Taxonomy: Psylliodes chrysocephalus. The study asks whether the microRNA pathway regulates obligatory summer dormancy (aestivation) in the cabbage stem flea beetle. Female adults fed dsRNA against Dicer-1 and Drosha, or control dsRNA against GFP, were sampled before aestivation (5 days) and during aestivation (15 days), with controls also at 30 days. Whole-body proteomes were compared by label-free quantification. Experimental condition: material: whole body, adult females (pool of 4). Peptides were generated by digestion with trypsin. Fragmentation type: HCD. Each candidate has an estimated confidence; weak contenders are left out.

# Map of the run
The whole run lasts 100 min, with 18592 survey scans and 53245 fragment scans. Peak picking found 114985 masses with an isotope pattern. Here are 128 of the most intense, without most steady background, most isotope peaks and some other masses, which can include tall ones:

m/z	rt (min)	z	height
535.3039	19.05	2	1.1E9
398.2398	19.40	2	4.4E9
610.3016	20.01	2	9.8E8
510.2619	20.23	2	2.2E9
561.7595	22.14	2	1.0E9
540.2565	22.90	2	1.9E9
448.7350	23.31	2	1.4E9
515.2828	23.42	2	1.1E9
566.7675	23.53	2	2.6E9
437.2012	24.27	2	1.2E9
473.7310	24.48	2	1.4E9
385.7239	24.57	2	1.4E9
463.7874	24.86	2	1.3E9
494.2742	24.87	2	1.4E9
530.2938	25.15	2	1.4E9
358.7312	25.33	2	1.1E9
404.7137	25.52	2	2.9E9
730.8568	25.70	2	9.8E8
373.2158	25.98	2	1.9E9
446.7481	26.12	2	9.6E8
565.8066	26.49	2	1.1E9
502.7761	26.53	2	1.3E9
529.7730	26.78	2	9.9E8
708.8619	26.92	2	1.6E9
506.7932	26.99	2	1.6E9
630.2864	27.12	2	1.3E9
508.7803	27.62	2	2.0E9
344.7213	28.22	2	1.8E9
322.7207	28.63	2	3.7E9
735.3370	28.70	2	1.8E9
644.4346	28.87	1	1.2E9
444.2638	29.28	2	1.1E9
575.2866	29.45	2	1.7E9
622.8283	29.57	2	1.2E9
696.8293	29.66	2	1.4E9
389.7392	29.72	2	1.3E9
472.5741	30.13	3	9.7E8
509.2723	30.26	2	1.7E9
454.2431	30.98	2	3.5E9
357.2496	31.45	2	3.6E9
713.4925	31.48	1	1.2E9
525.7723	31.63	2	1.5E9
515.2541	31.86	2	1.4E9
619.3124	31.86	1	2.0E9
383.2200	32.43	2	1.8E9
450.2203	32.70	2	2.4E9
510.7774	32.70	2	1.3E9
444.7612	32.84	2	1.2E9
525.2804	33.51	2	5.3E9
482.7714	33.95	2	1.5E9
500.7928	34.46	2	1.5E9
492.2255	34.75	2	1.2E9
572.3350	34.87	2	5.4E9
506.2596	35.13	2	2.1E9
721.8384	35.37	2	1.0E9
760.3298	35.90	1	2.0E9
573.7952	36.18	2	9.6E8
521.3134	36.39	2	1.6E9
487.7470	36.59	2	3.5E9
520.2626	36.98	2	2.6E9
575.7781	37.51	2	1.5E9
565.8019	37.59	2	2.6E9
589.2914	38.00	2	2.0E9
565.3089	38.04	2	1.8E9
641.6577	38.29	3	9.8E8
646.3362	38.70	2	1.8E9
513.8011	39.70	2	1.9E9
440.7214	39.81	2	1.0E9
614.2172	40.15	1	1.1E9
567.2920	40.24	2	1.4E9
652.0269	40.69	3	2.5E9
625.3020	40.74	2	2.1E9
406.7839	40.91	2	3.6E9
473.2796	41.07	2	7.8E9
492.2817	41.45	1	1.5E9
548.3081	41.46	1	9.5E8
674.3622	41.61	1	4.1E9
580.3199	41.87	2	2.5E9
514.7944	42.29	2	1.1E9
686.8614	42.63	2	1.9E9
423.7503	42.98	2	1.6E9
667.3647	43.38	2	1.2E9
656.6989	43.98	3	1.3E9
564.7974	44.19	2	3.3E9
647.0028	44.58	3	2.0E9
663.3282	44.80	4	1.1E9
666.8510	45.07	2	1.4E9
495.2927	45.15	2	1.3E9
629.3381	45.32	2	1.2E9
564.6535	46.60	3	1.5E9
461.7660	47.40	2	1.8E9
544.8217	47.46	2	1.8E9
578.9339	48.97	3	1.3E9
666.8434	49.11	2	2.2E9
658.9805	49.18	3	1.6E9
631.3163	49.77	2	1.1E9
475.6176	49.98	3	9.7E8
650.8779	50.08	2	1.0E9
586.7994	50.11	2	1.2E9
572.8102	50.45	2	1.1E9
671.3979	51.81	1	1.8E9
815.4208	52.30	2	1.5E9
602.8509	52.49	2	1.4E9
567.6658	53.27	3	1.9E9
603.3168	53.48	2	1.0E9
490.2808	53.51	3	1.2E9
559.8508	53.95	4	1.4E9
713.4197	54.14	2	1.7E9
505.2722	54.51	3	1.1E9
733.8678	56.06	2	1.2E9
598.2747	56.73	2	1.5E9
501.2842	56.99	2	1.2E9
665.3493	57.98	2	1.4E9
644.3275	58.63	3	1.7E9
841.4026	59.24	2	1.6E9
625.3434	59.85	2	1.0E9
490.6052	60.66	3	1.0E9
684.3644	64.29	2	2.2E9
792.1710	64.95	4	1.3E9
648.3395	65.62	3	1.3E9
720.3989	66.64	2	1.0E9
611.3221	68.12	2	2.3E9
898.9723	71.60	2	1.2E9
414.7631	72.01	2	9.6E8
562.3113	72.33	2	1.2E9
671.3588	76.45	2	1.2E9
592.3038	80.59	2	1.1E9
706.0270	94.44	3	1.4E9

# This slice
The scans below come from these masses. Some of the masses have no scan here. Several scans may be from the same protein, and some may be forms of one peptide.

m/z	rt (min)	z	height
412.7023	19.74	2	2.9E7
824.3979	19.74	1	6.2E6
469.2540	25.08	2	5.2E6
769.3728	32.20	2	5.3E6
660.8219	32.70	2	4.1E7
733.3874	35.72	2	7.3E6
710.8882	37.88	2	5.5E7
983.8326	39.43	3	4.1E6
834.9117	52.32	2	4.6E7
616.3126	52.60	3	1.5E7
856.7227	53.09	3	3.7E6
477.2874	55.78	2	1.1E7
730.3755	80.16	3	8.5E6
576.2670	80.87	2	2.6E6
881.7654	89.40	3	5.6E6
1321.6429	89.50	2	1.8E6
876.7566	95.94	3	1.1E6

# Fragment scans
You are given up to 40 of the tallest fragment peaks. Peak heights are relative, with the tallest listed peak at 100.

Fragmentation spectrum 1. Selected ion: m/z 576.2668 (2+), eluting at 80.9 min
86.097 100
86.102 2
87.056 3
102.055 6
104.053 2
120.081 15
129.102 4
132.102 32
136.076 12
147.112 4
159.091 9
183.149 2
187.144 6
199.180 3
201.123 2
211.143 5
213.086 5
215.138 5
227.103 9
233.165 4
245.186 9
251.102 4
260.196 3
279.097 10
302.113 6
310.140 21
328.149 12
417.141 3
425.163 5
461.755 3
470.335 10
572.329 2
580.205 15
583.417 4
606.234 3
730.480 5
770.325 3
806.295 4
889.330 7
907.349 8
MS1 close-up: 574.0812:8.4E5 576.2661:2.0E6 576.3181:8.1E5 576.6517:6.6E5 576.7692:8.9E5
Explained peaks: 132.102 y1+ +L, 245.186 y2+ +I, 572.329 y5+ +PET, 279.097 b2+ +YD, 580.205 b4+ +WD, 806.295 b6+ +PE, 907.349 b7+ +T, 889.330 b7-H2O+, 251.102 a2+, 187.144 int. TI-CO, 213.086 int. DP, 215.138 int. TI, 227.103 int. PE, 302.113 int. DW, 310.140 int. PET-H2O, 328.149 int. PET, 417.141 int. DWD, 86.097 imm L/I, 102.055 imm E, 136.076 imm Y, 159.091 imm W
Peptide matches:
  YDWDPETIL: 0.99

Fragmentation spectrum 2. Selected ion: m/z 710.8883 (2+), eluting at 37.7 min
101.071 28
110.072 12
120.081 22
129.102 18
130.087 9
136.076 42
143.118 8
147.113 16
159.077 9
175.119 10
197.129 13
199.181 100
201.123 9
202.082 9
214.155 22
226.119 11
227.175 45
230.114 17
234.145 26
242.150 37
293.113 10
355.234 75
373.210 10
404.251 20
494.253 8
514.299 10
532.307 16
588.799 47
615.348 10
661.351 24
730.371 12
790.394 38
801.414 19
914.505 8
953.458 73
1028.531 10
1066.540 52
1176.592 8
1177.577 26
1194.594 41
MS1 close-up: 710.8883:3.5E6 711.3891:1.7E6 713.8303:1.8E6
Explained peaks: 147.113 y1+ +K, 234.145 y2+ +S, 404.251 y4+ +GI, 532.307 y5+ +Q, 661.351 y6+ +E, 790.394 y7+ +E, 953.458 y8+ +Y, 1066.540 y9+ +L, 1194.594 y10+ +Q, 227.175 b2+ +II, 355.234 b3+ +Q, 129.102 y1-H2O+, 130.087 y1-NH3+, 514.299 y5-H2O+, 1176.592 y10-H2O+, 1177.577 y10-NH3+, 588.799 y10-H2O++, 199.181 a2+, 201.123 int. IS, 214.155 int. IQ-CO, 242.150 int. IQ, 293.113 int. YE, 101.071 imm Q, 136.076 imm Y
Peptide matches:
  IIQLYEEQGISK: 0.99

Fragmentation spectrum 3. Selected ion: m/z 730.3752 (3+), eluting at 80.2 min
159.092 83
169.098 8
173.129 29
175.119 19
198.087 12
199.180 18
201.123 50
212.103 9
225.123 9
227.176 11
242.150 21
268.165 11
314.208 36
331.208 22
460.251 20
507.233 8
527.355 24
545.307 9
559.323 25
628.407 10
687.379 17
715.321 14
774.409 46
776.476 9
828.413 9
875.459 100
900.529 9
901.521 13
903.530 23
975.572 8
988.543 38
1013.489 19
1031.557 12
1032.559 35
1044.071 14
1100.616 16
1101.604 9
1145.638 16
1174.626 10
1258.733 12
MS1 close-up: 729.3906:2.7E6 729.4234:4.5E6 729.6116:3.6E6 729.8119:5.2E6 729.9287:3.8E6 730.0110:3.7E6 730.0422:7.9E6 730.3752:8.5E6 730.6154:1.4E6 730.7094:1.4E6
Explained peaks: 175.119 y1+ +R, 331.208 y3+ +GV, 460.251 y4+ +E, 559.323 y5+ +V, 687.379 y6+ +Q, 774.409 y7+ +S, 875.459 y8+ +T, 988.543 y9+ +L, 1174.626 y10+ +W, 242.150 b2+ +IQ, 715.321 b7+, 828.413 b8+ +I, 1013.489 b10+ +AN, 225.123 b2-NH3+, 159.092 imm W
Peptide matches:
  IQGTADEIANWLTSQVEGVR picked at isotope +2: 0.99

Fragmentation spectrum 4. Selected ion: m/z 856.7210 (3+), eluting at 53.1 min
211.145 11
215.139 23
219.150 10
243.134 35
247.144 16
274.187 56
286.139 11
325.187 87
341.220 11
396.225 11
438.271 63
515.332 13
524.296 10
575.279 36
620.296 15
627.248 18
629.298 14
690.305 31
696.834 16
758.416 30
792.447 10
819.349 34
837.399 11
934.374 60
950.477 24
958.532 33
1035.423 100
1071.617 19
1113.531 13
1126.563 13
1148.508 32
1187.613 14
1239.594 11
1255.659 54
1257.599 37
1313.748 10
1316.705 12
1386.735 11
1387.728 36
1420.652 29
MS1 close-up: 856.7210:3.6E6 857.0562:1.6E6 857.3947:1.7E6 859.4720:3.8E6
Explained peaks: nothing assigned
Peptide matches: no confident match

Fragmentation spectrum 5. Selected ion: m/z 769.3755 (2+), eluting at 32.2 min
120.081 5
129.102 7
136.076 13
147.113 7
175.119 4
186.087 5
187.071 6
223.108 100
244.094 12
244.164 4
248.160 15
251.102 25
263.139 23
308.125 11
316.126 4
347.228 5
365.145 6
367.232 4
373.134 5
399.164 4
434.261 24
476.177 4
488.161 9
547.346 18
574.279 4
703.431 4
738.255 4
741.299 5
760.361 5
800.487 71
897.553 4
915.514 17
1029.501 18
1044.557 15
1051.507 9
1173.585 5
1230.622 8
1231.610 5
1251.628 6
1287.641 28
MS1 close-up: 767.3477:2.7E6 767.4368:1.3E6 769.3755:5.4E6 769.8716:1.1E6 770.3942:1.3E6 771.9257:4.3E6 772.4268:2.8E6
Explained peaks: 147.113 y1+ +K, 248.160 y2+ +T, 347.228 y3+ +V, 434.261 y4+ +S, 547.346 y5+ +I, 703.431 y7+ +GV, 800.487 y8+ +P, 915.514 y9+ +D, 1044.557 y10+ +E, 1230.622 y12+ +GE, 1287.641 y13+ +G, 251.102 b2+ +SY, 308.125 b3+ +G, 365.145 b4+ +G, 738.255 b7+ +EED, 129.102 y1-H2O+, 476.177 b5-H2O+, 223.108 a2+, 760.361 prec-H2O++, 187.071 int. GE, 244.094 int. GGE, 367.232 int. PGVI, 373.134 int. GGEE, 136.076 imm Y
Peptide matches:
  SYGGEEDPGVISVTK: 0.99

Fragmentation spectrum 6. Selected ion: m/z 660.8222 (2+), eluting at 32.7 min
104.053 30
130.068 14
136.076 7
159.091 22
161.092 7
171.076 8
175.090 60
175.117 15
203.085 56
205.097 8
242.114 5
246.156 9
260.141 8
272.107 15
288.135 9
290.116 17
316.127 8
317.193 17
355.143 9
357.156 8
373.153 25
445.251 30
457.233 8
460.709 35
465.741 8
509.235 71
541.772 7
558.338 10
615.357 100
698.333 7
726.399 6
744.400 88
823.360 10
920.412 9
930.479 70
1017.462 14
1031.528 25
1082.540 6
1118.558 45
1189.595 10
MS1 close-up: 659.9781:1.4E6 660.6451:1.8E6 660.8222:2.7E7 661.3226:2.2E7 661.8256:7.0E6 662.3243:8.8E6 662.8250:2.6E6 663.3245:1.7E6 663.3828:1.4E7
Explained peaks: 175.117 y1+ +R, 246.156 y2+ +A, 317.193 y3+ +A, 445.251 y4+ +Q, 558.338 y5+ +I, 615.357 y6+ +G, 744.400 y7+ +E, 930.479 y8+ +W, 465.741 y8++, 1031.528 y9+ +T, 1118.558 y10+ +S, 1189.595 y11+ +A, 203.085 b2+ +MA, 290.116 b3+ +S, 457.233 y8-NH3++, 272.107 b3-H2O+, 373.153 b4-H2O+, 175.090 a2+, 260.141 int. TW-CO, 288.135 int. TW, 316.127 int. WE, 104.053 imm M, 159.091 imm W
Peptide matches:
  MASTWEGIQAAR: 0.99

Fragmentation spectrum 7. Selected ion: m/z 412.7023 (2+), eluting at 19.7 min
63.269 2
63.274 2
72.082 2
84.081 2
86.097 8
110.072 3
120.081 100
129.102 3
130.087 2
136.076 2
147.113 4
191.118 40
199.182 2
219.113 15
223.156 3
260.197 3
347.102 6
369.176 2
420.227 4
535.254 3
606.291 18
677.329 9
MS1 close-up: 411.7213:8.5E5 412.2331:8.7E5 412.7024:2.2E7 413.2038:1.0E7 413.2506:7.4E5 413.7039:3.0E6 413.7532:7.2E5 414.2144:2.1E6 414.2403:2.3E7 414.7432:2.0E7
Explained peaks: 147.113 y1+ +K, 260.197 y2+ +I, 420.227 y3+ +C[Carbamidomethyl], 535.254 y4+ +D, 606.291 y5+ +A, 677.329 y6+ +A, 219.113 b2+ +FA, 129.102 y1-H2O+, 130.087 y1-NH3+, 191.118 a2+, 347.102 int. ADC[Carbamidomethyl], 84.081 imm K-NH3, 86.097 imm L/I, 120.081 imm F
Peptide matches:
  FAADC[Carbamidomethyl]IK: 0.99

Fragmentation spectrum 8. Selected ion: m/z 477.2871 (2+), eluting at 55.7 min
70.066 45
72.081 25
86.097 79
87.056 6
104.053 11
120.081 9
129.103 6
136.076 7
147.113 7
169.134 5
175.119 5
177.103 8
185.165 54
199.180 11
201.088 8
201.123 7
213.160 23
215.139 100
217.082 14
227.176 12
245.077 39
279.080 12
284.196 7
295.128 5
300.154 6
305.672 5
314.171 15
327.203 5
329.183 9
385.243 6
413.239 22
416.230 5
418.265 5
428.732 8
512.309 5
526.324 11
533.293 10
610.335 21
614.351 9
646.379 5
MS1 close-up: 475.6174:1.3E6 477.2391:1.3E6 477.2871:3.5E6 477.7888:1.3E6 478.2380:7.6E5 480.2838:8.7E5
Explained peaks: 215.139 y2+ +PV, 329.183 y3+ +N, 213.160 b2+ +IV, 284.196 b3+ +A, 413.239 b4+ +E, 526.324 b5+ +I, 185.165 a2+, 385.243 a4+, 201.088 int. AE, 300.154 int. VAE, 314.171 int. AEI, 327.203 int. IVN, 70.066 imm P, 72.081 imm V, 86.097 imm L/I, 87.056 imm N
Peptide matches:
  IVAEIVNPV: 0.99

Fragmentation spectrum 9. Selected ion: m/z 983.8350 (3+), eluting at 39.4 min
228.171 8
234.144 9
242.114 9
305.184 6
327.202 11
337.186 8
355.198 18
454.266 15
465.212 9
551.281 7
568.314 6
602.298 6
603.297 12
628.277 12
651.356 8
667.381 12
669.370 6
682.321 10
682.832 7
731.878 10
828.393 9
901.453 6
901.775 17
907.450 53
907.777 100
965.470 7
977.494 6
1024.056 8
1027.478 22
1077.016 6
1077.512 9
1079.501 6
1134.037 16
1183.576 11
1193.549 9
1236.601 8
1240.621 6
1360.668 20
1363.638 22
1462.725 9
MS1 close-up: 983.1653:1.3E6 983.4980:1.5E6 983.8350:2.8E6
Explained peaks: nothing assigned
Peptide matches: not identified

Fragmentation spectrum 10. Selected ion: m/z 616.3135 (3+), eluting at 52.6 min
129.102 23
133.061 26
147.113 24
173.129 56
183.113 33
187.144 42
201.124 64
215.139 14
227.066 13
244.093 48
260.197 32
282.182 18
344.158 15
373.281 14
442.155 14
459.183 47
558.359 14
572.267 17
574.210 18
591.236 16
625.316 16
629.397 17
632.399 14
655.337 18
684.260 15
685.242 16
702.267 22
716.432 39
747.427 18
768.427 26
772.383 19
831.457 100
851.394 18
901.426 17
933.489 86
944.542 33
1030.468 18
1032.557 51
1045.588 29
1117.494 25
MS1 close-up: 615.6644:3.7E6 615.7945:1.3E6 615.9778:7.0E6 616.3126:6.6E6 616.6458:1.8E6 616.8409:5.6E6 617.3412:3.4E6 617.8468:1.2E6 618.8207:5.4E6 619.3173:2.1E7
Explained peaks: nothing assigned
Peptide matches: no reliable match

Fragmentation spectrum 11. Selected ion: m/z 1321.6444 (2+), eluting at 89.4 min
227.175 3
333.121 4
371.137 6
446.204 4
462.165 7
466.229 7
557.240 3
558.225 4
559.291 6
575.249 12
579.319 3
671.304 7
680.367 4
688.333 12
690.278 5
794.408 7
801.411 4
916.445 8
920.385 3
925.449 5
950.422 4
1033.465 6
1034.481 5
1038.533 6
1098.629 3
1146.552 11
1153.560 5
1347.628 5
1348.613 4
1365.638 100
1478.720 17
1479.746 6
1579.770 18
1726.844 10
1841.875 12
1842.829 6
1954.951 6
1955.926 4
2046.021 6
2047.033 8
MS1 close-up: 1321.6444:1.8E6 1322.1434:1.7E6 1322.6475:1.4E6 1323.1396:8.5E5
Explained peaks: 466.229 y4+, 579.319 y5+ +L, 680.367 y6+ +T, 794.408 y7+ +N, 925.449 y8+ +M, 1038.533 y9+ +L, 1153.560 y10+ +D, 1365.638 y12+ +PD, 1478.720 y13+ +I, 1579.770 y14+ +T, 1726.844 y15+ +F, 1841.875 y16+ +D, 1954.951 y17+ +L, 227.175 b2+ +II, 559.291 b5+ +SNM, 688.333 b6+ +E, 801.411 b7+ +L, 916.445 b8+ +D, 1347.628 y12-H2O+, 1348.613 y12-NH3+, 671.304 b6-NH3+, 1146.552 b10-H2O+, 333.121 int. SNM, 446.204 int. ISNM, 462.165 int. SNME
Peptide matches:
  IISNMELDFTIPDDLMNTLSTMK: 0.99

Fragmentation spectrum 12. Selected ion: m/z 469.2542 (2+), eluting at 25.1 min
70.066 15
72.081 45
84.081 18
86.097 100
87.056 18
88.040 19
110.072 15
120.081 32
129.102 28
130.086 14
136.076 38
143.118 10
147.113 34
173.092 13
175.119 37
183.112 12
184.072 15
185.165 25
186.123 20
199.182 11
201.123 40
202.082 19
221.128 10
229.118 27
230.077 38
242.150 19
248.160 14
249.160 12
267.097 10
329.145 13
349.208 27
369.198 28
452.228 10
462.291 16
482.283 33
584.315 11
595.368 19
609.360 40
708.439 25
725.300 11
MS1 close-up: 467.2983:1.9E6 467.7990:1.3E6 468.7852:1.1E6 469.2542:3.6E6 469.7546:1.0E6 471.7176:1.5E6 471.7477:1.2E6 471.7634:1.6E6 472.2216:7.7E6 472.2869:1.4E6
Explained peaks: 147.113 y1+ +K, 248.160 y2+ +T, 349.208 y3+ +T, 462.291 y4+ +I, 609.360 y5+ +F, 230.077 b2+ +ND, 329.145 b3+ +V, 129.102 y1-H2O+, 130.086 y1-NH3+, 87.056 a1+, 202.082 a2+, 72.081 imm V, 84.081 imm K-NH3, 86.097 imm L/I, 88.040 imm D, 120.081 imm F
Peptide matches:
  NDVFITTK: 0.99

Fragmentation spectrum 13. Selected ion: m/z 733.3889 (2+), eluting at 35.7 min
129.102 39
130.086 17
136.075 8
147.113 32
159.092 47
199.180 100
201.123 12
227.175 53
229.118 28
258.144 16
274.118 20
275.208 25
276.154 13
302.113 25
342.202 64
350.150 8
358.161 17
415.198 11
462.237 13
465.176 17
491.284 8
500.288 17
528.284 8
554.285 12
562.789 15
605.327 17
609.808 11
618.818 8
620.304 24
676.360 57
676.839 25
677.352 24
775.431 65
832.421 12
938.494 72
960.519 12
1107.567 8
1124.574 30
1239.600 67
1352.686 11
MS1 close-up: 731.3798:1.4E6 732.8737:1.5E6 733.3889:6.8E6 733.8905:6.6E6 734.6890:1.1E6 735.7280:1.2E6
Explained peaks: 147.113 y1+ +K, 275.208 y2+ +K, 491.284 y4+ +TD, 605.327 y5+ +N, 676.360 y6+ +A, 775.431 y7+ +V, 938.494 y8+ +Y, 1124.574 y9+ +W, 562.789 y9++, 1239.600 y10+ +D, 620.304 y10++, 1352.686 y11+ +L, 676.839 y11++, 227.175 b2+ +IL, 342.202 b3+ +D, 528.284 b4+ +W, 129.102 y1-H2O+, 130.086 y1-NH3+, 199.180 a2+, 500.288 a4+, 201.123 int. LD-CO, 229.118 int. LD, 274.118 int. DW-CO, 302.113 int. DW, 350.150 int. WY, 415.198 int. LDW, 465.176 int. DWY, 136.075 imm Y, 159.092 imm W
Peptide matches:
  ILDWYVANTDKK: 0.99

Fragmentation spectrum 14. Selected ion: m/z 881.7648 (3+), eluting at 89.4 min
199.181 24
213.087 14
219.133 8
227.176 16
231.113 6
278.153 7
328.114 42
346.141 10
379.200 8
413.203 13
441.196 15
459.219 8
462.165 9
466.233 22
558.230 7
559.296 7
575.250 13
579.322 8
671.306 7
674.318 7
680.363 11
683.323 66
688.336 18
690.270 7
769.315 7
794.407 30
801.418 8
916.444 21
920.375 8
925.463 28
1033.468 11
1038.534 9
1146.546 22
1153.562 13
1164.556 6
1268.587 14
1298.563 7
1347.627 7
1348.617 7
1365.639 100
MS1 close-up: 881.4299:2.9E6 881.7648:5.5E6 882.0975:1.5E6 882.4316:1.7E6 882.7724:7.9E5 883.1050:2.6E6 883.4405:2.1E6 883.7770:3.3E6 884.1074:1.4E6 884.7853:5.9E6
Explained peaks: 278.153 y2+ +MK, 379.200 y3+ +T, 466.233 y4+ +S, 579.322 y5+ +L, 680.363 y6+ +T, 794.407 y7+ +N, 1038.534 y9+ +LM, 1153.562 y10+ +D, 1268.587 y11+ +D, 1365.639 y12+ +P, 683.323 y12++, 227.176 b2+ +II, 559.296 b5+ +SNM, 688.336 b6+ +E, 801.418 b7+ +L, 916.444 b8+ +D, 1164.556 b10+ +FT, 1347.627 y12-H2O+, 1348.617 y12-NH3+, 674.318 y12-H2O++, 671.306 b6-NH3+, 1146.546 b10-H2O+, 199.181 a2+, 213.087 int. PD, 328.114 int. PDD, 441.196 int. IPDD, 462.165 int. SNME
Peptide matches:
  IISNMELDFTIPDDLMNTLSTMK picked at isotope +1: 0.99

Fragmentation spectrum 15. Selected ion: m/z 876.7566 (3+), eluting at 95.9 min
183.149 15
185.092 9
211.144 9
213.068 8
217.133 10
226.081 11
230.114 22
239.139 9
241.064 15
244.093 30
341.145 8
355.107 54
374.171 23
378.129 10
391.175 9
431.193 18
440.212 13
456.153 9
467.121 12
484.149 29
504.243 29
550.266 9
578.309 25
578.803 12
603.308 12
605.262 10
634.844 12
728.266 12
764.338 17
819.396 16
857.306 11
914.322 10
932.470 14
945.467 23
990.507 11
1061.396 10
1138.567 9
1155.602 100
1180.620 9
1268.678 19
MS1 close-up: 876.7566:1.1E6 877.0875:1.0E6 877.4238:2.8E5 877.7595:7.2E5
Explained peaks: 504.243 y5+, 603.308 y6+ +V, 945.467 y9+ +NDL, 1155.602 y11+ +PI, 578.309 y11++, 1268.678 y12+ +L, 634.844 y12++, 241.064 b2+ +C[Pyro-carbamidomethyl]P, 355.107 b3+ +N, 484.149 b4+ +E, 728.266 b6+ +PF, 857.306 b7+ +E, 914.322 b8+ +G, 1061.396 b9+ +F, 1138.567 y11-NH3+, 467.121 b4-NH3+, 213.068 a2+, 456.153 a4+, 183.149 int. LP-CO, 211.144 int. LP, 226.081 int. NE-H2O, 244.093 int. NE, 341.145 int. PNE, 374.171 int. EPF, 391.175 int. GFW, 431.193 int. PFEG, 440.212 int. PIND, 764.338 int. PFEGFW
Peptide matches:
  C[Pyro-carbamidomethyl]PNEPFEGFWILPINDLVGNEGK: 0.75

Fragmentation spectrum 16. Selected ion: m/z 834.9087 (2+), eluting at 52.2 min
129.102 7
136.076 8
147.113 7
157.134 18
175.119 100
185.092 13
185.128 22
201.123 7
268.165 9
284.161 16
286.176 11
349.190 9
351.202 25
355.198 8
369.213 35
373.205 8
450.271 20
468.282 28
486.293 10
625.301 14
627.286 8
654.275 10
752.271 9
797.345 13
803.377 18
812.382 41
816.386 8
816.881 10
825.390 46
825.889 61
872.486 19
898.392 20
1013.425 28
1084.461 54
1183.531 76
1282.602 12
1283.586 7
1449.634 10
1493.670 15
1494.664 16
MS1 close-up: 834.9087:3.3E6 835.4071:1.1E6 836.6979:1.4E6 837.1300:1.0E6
Explained peaks: 147.113 y1+ +K, 349.190 y3+ +AM, 625.301 y5+ +FE, 797.345 y7+ +GD, 898.392 y8+ +T, 1013.425 y9+ +D, 1084.461 y10+ +A, 1183.531 y11+ +V, 1282.602 y12+ +V, 185.128 b2+ +AL, 286.176 b3+ +T, 486.293 b5+ +TV, 129.102 y1-H2O+, 268.165 b3-H2O+, 369.213 b4-H2O+, 468.282 b5-H2O+, 157.134 a2+, 201.123 int. TV
Peptide matches:
  ALTTVVADTGDFEAMK: 0.99

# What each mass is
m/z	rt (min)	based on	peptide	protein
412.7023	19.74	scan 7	FAADC[Carbamidomethyl]IK	Transaldolase (A0A9P0CM88)
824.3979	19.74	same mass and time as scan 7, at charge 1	FAADC[Carbamidomethyl]IK	Transaldolase (A0A9P0CM88)
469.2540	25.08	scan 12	NDVFITTK	NADP-dependent oxidoreductase domain-containing protein (A0A9P0GAC3)
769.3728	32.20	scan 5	SYGGEEDPGVISVTK	Transaldolase (A0A9P0CM88)
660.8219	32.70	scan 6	MASTWEGIQAAR	Transaldolase (A0A9P0CM88)
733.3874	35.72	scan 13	ILDWYVANTDKK	Transaldolase (A0A9P0CM88)
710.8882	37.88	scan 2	IIQLYEEQGISK	Transaldolase (A0A9P0CM88)
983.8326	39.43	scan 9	unlabelled	-
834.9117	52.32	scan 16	ALTTVVADTGDFEAMK	Transaldolase (A0A9P0CM88)
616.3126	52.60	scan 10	unlabelled	-
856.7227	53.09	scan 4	unlabelled	-
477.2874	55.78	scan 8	IVAEIVNPV	lactoylglutathione lyase (A0A9P0G8V7)
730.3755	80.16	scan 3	IQGTADEIANWLTSQVEGVR picked at isotope +2	NodB homology domain-containing protein (A0A9P0G6C4)
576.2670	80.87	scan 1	YDWDPETIL	NADP-dependent oxidoreductase domain-containing protein (A0A9P0GAC3)
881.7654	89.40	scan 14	IISNMELDFTIPDDLMNTLSTMK picked at isotope +1	NADP-dependent oxidoreductase domain-containing protein (A0A9P0GAC3)
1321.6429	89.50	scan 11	IISNMELDFTIPDDLMNTLSTMK	NADP-dependent oxidoreductase domain-containing protein (A0A9P0GAC3)
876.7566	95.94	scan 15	C[Pyro-carbamidomethyl]PNEPFEGFWILPINDLVGNEGK (uncertain)	NodB homology domain-containing protein (A0A9P0G6C4), if the peptide is right

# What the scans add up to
- Scans 1, 11, 12 and 14: 3 peptides of NADP-dependent oxidoreductase domain-containing protein (PSYICH_LOCUS8963, A0A9P0GAC3). These scans cover residues 75-82, 256-278 and 282-290 of its 290 residues.
- Scans 2, 5, 6, 7, 13 and 16: 6 peptides of Transaldolase (PSYICH_LOCUS2941, A0A9P0CM88). These scans cover residues 20-35, 125-136, 143-154, 193-219 and 315-321 of its 333 residues.